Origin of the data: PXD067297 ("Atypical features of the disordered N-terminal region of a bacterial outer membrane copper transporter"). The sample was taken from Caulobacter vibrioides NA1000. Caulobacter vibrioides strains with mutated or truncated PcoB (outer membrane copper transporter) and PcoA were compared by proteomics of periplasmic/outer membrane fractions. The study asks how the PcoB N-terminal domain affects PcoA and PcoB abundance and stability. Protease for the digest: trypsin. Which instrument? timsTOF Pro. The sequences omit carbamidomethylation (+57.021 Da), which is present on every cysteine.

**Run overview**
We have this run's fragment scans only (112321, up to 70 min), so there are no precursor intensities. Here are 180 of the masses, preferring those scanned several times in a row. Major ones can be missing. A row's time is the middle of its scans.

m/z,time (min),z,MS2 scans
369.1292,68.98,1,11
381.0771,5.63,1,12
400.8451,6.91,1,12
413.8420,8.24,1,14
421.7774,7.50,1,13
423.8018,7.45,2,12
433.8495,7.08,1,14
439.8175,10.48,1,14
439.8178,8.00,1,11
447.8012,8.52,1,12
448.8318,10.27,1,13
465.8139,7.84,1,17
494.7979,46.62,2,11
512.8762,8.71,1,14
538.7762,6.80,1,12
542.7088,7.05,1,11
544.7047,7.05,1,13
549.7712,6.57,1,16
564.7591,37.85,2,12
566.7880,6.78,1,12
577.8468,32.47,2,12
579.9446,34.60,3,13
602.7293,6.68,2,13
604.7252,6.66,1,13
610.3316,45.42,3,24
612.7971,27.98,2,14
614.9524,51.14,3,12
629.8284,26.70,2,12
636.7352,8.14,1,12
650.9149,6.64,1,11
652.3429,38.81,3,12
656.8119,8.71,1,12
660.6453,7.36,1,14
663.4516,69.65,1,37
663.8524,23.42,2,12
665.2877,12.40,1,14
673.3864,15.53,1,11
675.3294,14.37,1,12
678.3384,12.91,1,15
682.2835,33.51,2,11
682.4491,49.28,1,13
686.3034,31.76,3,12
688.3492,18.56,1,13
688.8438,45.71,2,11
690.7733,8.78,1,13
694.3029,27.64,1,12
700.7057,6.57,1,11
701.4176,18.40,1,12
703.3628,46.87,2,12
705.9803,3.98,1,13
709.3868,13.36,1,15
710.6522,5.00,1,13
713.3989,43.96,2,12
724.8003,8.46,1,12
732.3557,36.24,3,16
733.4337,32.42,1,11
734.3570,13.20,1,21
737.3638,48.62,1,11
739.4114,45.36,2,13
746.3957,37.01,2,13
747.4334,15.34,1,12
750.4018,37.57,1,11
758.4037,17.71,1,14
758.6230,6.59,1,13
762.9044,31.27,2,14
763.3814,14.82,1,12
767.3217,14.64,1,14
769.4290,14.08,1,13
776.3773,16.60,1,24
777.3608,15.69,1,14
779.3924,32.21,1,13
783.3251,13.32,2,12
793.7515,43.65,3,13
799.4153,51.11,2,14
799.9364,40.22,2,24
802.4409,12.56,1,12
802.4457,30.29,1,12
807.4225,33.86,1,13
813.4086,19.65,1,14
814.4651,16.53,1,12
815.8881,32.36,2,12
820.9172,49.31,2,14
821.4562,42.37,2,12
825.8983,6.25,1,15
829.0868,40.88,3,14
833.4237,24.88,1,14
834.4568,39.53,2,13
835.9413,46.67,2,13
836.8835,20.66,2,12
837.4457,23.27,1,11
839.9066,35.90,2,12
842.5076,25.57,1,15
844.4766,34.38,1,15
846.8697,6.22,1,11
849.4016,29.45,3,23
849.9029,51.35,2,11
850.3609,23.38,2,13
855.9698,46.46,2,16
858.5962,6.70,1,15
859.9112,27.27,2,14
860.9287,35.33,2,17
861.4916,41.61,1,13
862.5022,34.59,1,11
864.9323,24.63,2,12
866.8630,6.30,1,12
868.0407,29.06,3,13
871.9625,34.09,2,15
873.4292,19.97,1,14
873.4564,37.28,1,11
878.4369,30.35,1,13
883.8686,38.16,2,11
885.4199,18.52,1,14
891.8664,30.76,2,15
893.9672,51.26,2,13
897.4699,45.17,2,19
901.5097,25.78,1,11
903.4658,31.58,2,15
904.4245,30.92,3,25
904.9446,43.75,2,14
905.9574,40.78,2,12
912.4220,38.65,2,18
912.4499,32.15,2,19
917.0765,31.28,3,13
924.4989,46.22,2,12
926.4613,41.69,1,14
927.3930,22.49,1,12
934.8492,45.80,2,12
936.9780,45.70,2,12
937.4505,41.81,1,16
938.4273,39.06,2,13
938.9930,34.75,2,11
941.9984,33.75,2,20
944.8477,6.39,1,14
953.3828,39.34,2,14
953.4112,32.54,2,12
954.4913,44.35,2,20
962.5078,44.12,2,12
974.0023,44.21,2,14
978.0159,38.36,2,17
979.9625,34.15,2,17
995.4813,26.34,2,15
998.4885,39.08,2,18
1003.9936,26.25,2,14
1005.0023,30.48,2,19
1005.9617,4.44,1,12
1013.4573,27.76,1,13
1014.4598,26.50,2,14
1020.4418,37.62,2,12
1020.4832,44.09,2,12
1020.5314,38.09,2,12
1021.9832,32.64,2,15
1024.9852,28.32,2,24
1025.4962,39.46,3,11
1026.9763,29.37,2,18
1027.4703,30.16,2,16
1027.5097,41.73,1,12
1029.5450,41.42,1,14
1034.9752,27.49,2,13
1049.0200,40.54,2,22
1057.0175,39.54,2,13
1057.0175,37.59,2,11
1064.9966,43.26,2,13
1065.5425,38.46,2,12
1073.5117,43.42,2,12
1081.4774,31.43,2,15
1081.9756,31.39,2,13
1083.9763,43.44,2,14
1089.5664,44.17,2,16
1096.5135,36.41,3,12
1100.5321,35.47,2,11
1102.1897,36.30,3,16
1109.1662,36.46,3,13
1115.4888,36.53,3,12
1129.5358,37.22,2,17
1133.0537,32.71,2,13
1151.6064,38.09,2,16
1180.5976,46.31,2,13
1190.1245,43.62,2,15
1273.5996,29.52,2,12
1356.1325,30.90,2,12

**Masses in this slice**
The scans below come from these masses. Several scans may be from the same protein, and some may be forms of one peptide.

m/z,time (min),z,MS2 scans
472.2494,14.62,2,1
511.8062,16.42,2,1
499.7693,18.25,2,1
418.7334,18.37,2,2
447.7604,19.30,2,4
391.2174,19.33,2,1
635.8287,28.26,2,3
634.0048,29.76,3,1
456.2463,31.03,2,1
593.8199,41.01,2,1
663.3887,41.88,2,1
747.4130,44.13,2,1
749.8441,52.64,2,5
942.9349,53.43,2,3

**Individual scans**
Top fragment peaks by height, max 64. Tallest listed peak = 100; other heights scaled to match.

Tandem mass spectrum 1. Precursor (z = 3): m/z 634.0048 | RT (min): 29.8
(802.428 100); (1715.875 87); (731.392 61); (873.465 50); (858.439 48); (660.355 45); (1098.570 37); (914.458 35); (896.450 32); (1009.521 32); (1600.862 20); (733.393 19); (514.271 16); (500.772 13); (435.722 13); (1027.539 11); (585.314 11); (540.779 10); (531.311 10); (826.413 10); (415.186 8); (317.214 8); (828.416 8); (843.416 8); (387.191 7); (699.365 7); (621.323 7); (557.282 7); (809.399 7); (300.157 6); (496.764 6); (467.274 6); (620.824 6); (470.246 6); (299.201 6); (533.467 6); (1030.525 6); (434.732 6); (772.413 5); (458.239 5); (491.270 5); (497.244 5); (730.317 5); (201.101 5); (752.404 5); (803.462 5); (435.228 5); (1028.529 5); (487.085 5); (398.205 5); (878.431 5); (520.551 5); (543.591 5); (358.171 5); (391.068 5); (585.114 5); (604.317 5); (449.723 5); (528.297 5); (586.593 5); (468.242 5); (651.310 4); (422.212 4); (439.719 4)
Best hit: ALDGGKPSTSLAAAEDVVAK [almost certain, 99%]
Fragment ions: [(300.16, "b3"), (317.21, "y3"), (358.17, "internal DGGK"), (514.27, "b11++"), (528.30, "y11-H2O++"), (531.31, "y5"), (540.78, "b12-H2O++"), (585.31, "b13++"), (620.82, "b14++"), (621.32, "b14++ isotope"), (660.36, "y6"), (731.39, "y7"), (772.41, "y16++"), (802.43, "y8"), (809.40, "b9-H2O"), (858.44, "y18++"), (873.47, "y9"), (896.45, "b10-H2O"), (914.46, "b10"), (1009.52, "b11-H2O"), (1027.54, "b11"), (1098.57, "b12"), (1600.86, "y17"), (1715.88, "y18")]

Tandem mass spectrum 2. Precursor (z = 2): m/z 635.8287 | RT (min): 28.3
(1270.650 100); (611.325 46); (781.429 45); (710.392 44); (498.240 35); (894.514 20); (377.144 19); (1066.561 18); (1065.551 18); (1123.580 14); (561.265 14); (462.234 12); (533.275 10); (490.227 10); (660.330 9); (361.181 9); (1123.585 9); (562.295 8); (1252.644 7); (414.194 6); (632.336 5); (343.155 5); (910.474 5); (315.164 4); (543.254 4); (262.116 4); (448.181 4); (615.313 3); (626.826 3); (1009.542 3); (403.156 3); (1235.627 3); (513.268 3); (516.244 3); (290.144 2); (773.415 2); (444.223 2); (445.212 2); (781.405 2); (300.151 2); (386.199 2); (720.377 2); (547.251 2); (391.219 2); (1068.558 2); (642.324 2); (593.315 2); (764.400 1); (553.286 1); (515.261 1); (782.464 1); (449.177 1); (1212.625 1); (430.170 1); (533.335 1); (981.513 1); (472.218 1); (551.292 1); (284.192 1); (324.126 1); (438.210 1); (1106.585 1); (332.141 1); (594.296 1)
Best hit: FGGDLAVIHADR [almost certain, 99%]
Fragment ions: [(262.12, "b3"), (290.14, "y2"), (361.18, "y3"), (377.14, "b4"), (391.22, "y7++"), (462.23, "a5"), (472.22, "b5-H2O"), (490.23, "b5"), (498.24, "y4"), (543.25, "b6-H2O"), (553.29, "y11-H2O++"), (561.27, "b6"), (562.30, "y11++"), (593.32, "y5-H2O"), (594.30, "y5-NH3"), (611.33, "y5"), (626.83, "p-H2O++"), (632.34, "a7"), (642.32, "b7-H2O"), (660.33, "b7"), (710.39, "y6"), (764.40, "y7-NH3"), (773.42, "b8"), (781.43, "y7"), (894.51, "y8"), (910.47, "b9"), (981.51, "b10"), (1009.54, "y9"), (1066.56, "y10"), (1123.59, "y11"), (1270.65, "p")]

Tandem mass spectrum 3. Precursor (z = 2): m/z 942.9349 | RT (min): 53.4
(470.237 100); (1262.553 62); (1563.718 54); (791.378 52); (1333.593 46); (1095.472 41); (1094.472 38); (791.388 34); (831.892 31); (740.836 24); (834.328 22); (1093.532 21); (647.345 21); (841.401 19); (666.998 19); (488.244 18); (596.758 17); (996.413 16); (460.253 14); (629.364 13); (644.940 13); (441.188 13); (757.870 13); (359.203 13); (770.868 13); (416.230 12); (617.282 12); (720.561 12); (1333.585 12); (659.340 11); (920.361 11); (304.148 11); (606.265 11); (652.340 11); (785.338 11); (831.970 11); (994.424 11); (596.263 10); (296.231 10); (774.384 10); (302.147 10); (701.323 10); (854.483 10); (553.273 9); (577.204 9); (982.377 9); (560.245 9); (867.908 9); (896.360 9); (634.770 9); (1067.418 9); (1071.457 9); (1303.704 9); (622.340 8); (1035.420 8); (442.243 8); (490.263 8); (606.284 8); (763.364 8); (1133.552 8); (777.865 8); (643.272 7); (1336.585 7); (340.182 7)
Best hit: AGVTCAGGCFIPAAFTVAD [highly likely, 85%]
Fragment ions: [(304.15, "y3"), (488.24, "internal PAAFT"), (560.25, "b6"), (791.39, "y8"), (834.33, "b9"), (1094.47, "b11"), (1095.47, "b11 isotope"), (1262.55, "b13"), (1333.59, "b14"), (1563.72, "b16-H2O")]

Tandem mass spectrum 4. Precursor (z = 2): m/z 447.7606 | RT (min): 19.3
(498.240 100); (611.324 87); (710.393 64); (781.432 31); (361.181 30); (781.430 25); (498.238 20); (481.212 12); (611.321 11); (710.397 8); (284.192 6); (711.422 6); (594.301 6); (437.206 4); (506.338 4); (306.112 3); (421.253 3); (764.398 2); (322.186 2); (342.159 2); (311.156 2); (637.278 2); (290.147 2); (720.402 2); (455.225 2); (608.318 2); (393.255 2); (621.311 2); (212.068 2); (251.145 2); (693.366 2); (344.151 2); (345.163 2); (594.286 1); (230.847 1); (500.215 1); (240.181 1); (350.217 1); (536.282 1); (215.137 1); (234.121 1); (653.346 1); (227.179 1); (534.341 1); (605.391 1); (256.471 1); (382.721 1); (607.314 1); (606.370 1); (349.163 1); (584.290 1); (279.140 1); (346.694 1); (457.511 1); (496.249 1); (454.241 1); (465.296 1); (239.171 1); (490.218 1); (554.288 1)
Against scan 2, this peptide measures about 376.14 Da lighter. Shared peaks include that scan's y2, y3, y4, y5, y6 and y7. Shifted by that mass: scan 2's b7 to 284.19 (b3 here), b9 to 534.34 (b5 here).
Best hit: LAVIHADR [almost certain, 99%]
Fragment ions: [(284.19, "b3"), (290.15, "y2"), (322.19, "internal IHA"), (344.15, "y3-NH3"), (346.69, "y6-H2O++"), (350.22, "internal VIH"), (361.18, "y3"), (421.25, "internal AVIH"), (481.21, "y4-NH3"), (498.24, "y4"), (534.34, "b5"), (594.30, "y5-NH3"), (611.32, "y5"), (693.37, "y6-NH3"), (710.39, "y6"), (720.40, "b7"), (764.40, "y7-NH3"), (781.43, "y7")]

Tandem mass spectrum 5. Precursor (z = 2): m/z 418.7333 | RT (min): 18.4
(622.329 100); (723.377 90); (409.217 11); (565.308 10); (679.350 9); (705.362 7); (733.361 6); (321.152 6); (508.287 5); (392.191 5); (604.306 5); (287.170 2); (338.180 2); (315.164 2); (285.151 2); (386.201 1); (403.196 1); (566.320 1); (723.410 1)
Best hit: ITGGVAYR [almost certain, 99%]
Fragment ions: [(315.16, "internal TGGV"), (321.15, "y2-NH3"), (338.18, "y2"), (392.19, "y3-NH3"), (409.22, "y3"), (508.29, "y4"), (565.31, "y5"), (622.33, "y6"), (705.36, "y7-H2O"), (723.38, "y7")]

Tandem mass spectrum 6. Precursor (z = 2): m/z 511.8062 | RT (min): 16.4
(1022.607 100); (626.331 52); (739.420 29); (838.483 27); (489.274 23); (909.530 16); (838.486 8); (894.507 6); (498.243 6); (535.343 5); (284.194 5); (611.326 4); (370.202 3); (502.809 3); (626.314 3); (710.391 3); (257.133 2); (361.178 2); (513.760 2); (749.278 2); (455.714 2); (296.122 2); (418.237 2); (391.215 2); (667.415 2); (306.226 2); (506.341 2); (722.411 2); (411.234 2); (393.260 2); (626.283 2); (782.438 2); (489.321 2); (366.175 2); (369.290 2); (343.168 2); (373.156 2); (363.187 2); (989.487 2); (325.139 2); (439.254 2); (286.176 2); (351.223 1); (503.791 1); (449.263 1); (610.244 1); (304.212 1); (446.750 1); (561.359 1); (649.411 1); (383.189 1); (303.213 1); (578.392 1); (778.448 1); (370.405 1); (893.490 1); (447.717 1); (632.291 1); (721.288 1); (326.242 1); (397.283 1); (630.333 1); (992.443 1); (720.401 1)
Relative to scan 4, this peptide measures about 128.09 Da heavier. Recurring here: scan 4's b3 and b7. Shifted by that mass: scan 4's y2 to 418.24 (y3 here), y3 to 489.27 (y4 here), y4 to 626.33 (y5 here), y5 to 739.42 (y6 here), y6 to 838.49 (y7 here).
Best hit: LAVIHADRK [almost certain, 99%]
Fragment ions: [(284.19, "b3"), (303.21, "y2"), (397.28, "b4"), (411.23, "y7-NH3++"), (418.24, "y3"), (446.75, "y8-NH3++"), (489.27, "y4"), (502.81, "p-H2O++"), (626.33, "y5"), (720.40, "b7"), (739.42, "y6"), (838.49, "y7"), (909.53, "y8"), (1022.61, "p")]

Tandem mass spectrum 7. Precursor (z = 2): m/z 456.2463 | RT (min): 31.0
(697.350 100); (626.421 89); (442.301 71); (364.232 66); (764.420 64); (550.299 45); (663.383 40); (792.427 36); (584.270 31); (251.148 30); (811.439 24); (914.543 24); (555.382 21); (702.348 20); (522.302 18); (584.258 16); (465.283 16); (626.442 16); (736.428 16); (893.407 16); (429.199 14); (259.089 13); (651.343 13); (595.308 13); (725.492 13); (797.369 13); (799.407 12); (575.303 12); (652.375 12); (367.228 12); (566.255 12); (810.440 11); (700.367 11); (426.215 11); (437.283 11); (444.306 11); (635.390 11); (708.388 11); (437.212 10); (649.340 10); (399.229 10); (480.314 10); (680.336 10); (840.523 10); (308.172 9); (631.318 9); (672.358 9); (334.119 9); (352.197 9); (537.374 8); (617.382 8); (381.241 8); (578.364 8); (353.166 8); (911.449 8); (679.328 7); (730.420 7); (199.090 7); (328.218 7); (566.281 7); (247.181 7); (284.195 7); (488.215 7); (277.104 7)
Best hit: TLLHLGEE [almost certain, 99%]
Fragment ions: [(259.09, "y2-H2O"), (277.10, "y2"), (308.17, "internal HLG"), (328.22, "b3"), (334.12, "y3"), (364.23, "internal LLH"), (429.20, "y4-H2O"), (437.21, "internal HLGE"), (465.28, "b4"), (566.26, "y5-H2O"), (578.36, "b5"), (584.27, "y5"), (617.38, "b6-H2O"), (635.39, "b6"), (679.33, "y6-H2O"), (697.35, "y6"), (764.42, "b7"), (792.43, "y7-H2O"), (810.44, "y7")]

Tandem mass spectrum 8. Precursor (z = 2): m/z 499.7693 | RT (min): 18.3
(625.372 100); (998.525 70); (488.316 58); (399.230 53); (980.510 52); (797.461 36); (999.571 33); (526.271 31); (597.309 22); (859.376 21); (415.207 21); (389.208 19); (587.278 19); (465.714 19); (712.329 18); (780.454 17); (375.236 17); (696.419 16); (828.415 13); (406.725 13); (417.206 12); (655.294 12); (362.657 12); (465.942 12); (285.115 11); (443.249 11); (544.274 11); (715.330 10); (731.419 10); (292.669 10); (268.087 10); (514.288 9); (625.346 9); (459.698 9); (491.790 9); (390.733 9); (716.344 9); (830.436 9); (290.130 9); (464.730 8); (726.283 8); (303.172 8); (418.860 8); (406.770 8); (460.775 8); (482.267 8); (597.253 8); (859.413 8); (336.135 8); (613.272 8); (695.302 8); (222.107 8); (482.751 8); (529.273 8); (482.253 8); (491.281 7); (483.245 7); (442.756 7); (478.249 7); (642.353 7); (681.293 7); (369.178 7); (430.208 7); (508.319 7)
Best hit: NSTAHLLSR [almost certain, 99%]
Fragment ions: [(285.12, "b3-H2O"), (375.24, "y3"), (399.23, "y7++"), (442.76, "y8++"), (488.32, "y4"), (625.37, "y5"), (696.42, "y6"), (797.46, "y7")]

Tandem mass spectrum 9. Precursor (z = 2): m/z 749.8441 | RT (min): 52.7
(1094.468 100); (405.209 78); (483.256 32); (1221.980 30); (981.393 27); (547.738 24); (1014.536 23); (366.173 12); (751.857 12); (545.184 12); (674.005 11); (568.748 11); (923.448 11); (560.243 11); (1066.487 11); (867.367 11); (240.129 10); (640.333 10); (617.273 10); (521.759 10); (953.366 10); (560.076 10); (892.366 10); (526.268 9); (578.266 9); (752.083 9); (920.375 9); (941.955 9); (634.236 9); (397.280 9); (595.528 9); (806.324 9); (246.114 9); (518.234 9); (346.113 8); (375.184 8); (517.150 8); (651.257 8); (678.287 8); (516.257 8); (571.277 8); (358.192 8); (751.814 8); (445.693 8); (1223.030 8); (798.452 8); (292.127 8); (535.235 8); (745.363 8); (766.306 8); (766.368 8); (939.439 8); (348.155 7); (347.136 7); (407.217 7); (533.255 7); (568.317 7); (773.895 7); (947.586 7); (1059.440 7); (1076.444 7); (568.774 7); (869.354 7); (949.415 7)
Compared with scan 3, the neutral mass is about 386.18 Da lighter. Shared peaks include that scan's b6 and b11. Shifted by that mass: scan 3's y8 to 405.21 (y4 here).
Best hit: AGVTCAGGCFIPAAF [more likely than not, 65%]
Fragment ions: [(405.21, "y4"), (560.24, "b6"), (617.27, "b7"), (939.44, "y9"), (981.39, "b10"), (1076.44, "b11-H2O"), (1094.47, "b11")]

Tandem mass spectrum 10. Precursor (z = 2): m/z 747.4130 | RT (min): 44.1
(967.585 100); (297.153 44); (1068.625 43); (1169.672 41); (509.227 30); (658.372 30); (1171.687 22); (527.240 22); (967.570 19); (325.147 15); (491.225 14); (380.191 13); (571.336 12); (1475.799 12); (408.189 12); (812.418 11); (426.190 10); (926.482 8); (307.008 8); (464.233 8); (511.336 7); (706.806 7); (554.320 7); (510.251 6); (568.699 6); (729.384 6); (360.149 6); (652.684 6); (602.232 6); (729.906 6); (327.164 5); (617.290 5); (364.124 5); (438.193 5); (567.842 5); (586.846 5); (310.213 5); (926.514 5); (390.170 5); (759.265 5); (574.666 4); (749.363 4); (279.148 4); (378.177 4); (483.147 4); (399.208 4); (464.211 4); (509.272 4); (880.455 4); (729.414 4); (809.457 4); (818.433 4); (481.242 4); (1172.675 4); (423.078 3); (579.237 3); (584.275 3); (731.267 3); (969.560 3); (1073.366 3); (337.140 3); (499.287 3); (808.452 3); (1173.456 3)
Best hit: AN(-nh3)GVTTPLVSIDPVK [less likely, 35%]
Fragment ions: [(297.15, "a4"), (325.15, "b4"), (408.19, "b5-H2O"), (426.19, "b5"), (509.23, "b6-H2O"), (527.24, "b6"), (554.32, "y5-NH3"), (571.34, "y5"), (658.37, "y6"), (818.43, "b9-H2O"), (967.59, "y9"), (1068.63, "y10"), (1169.67, "y11")]

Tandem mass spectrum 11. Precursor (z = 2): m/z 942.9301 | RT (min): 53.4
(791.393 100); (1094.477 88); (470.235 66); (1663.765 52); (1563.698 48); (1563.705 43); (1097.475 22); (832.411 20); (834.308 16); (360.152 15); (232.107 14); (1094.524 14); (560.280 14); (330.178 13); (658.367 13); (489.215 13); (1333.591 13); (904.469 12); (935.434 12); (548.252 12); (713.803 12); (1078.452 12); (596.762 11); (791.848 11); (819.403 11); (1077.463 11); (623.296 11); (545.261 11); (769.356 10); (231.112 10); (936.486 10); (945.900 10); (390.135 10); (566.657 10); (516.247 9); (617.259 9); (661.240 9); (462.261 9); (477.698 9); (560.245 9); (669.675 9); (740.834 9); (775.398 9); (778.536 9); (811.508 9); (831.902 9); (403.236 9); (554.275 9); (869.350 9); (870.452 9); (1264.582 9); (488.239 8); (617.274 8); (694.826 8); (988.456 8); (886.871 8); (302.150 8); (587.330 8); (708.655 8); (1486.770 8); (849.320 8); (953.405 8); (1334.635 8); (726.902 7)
The same precursor as scan 3 and at about the same time. The peaks in common include scan 3's b6, b11, b14 and y8.
Best hit: AGVTCAGGCFIPAAFTVAD [highly likely, 90%]
Fragment ions: [(489.22, "b5"), (560.25, "b6"), (617.27, "b7"), (623.30, "y6"), (791.39, "y8"), (834.31, "b9"), (904.47, "y9"), (1094.48, "b11"), (1333.59, "b14"), (1563.71, "b16-H2O")]

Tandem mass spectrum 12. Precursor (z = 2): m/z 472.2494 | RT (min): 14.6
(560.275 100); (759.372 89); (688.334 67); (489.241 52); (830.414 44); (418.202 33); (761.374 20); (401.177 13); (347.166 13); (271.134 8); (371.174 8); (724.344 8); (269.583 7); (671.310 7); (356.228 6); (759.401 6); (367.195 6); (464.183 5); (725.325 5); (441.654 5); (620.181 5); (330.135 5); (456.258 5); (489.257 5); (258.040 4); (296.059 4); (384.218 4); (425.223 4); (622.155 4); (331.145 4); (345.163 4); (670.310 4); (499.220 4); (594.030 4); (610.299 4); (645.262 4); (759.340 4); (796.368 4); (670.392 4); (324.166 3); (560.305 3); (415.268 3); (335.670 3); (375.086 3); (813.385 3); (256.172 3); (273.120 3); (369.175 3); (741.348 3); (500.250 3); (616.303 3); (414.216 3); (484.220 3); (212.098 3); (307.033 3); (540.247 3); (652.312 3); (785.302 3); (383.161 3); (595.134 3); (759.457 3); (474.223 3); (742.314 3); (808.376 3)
Best hit: LAAGAAAARGD [almost certain, 99%]
Fragment ions: [(330.14, "y3-NH3"), (347.17, "y3"), (356.23, "a5"), (384.22, "b5"), (401.18, "y4-NH3"), (418.20, "y4"), (489.24, "y5"), (560.28, "y6"), (671.31, "y8-NH3"), (688.33, "y8"), (759.37, "y9"), (813.39, "y10-NH3"), (830.41, "y10")]

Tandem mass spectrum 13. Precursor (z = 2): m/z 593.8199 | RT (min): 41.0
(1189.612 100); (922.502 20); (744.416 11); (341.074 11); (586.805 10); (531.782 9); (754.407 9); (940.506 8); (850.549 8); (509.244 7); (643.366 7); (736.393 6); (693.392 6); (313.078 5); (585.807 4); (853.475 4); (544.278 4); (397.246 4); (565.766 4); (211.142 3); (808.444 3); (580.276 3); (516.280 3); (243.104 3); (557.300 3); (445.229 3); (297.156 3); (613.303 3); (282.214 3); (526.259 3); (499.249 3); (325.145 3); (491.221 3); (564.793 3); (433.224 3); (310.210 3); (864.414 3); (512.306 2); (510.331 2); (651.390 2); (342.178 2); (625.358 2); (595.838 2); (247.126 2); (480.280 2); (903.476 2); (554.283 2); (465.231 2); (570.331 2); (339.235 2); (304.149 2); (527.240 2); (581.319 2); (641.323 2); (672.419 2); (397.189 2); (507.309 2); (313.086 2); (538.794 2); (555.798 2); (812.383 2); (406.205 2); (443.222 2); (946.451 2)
Best hit: ANGVTTPLVSID [almost certain, 99%]
Fragment ions: [(247.13, "y2"), (310.21, "internal PLV"), (325.15, "b4-NH3"), (342.18, "b4"), (397.25, "internal PLVS"), (433.22, "y4"), (443.22, "b5"), (510.33, "internal PLVSI"), (526.26, "b6-H2O"), (527.24, "b6-NH3"), (544.28, "b6"), (625.36, "y6-H2O"), (641.32, "b7"), (643.37, "y6"), (736.39, "b8-H2O"), (744.42, "y7"), (754.41, "b8"), (853.48, "b9"), (922.50, "b10-H2O"), (940.51, "b10")]

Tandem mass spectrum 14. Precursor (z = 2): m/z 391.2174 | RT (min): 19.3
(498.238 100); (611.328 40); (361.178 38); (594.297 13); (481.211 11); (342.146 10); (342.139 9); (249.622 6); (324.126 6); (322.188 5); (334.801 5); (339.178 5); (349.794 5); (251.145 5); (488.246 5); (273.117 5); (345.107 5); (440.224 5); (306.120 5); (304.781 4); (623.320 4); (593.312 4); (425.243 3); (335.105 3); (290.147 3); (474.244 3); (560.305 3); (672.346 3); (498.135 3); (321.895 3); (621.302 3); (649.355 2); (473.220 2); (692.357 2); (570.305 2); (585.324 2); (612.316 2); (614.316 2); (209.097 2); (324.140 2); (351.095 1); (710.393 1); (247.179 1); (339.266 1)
Relative to scan 4, this peptide measures about 113.09 Da lighter. Recurring here: that scan's y2, y3, y4, y5 and y6.
Best hit: AVIHADR [almost certain, 99%]
Fragment ions: [(249.62, "y4++"), (273.12, "y2-NH3"), (290.15, "y2"), (322.19, "internal IHA"), (324.13, "internal HAD"), (361.18, "y3"), (481.21, "y4-NH3"), (498.24, "y4"), (593.31, "y5-H2O"), (594.30, "y5-NH3"), (611.33, "y5"), (710.39, "y6")]

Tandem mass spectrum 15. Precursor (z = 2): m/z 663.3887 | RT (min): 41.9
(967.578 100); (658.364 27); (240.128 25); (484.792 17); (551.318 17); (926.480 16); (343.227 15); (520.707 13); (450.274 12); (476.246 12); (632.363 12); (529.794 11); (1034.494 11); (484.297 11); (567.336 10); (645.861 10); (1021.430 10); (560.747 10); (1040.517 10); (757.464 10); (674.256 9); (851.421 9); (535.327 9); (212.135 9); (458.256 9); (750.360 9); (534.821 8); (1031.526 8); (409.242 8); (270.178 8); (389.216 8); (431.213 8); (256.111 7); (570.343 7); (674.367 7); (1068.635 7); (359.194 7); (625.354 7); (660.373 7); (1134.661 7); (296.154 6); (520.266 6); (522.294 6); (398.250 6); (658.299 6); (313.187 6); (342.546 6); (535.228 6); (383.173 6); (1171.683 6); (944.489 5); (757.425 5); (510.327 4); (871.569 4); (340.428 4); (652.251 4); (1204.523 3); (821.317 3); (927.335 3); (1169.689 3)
Best hit: GVTTPLVSIDPVK [almost certain, 98%]
Fragment ions: [(343.23, "y3"), (359.19, "b4"), (458.26, "y4"), (484.30, "y9++"), (510.33, "internal PLVSI"), (534.82, "y10++"), (535.33, "y10++ isotope"), (551.32, "b6-H2O"), (625.35, "internal PLVSID"), (658.36, "y6"), (967.58, "y9"), (1068.64, "y10"), (1169.69, "y11")]

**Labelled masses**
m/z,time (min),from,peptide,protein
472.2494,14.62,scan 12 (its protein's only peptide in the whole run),LAAGAAAARGD,Glycosyltransferase involved in cell wall biogenesis (A0A0H3C6E9) (rests on one peptide)
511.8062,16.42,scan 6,LAVIHADRK,hutA
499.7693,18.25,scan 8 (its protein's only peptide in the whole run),NSTAHLLSR,TetR-family transcriptional regulator (A0A0H3C918) (rests on one peptide)
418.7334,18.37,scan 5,ITGGVAYR,hutA
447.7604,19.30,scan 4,LAVIHADR,hutA
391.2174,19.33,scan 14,AVIHADR,hutA
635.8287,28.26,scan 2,FGGDLAVIHADR,hutA
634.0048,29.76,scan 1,ALDGGKPSTSLAAAEDVVAK,Zinc ribbon domain protein (A0A0H3CA43)
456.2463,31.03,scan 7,TLLHLGEE,Zinc ribbon domain protein (A0A0H3CA43)
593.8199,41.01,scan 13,ANGVTTPLVSID,hutA
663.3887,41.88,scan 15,GVTTPLVSIDPVK,hutA
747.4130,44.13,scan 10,AN(-nh3)GVTTPLVSIDPVK (only a guess),"hutA, if the peptide is right"
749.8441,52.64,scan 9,AGVTCAGGCFIPAAF (uncertain),"hutA, if the peptide is right"
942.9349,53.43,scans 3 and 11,AGVTCAGGCFIPAAFTVAD,hutA

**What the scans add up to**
- Scans 1 and 7: 2 peptides of Zinc ribbon domain protein (CCNA_02211, A0A0H3CA43). These scans cover residues 59-66 and 130-149 of its 380 residues.
- Scans 2, 3, 4, 5, 6, 11, 13, 14 and 15: 8 peptides of TonB-dependent outer membrane channel HutA (hutA, A0A0H3CA06). These scans cover residues 611-633, 639-651 and 656-674 of its 733 residues. Scans 9 and 10 may belong here too.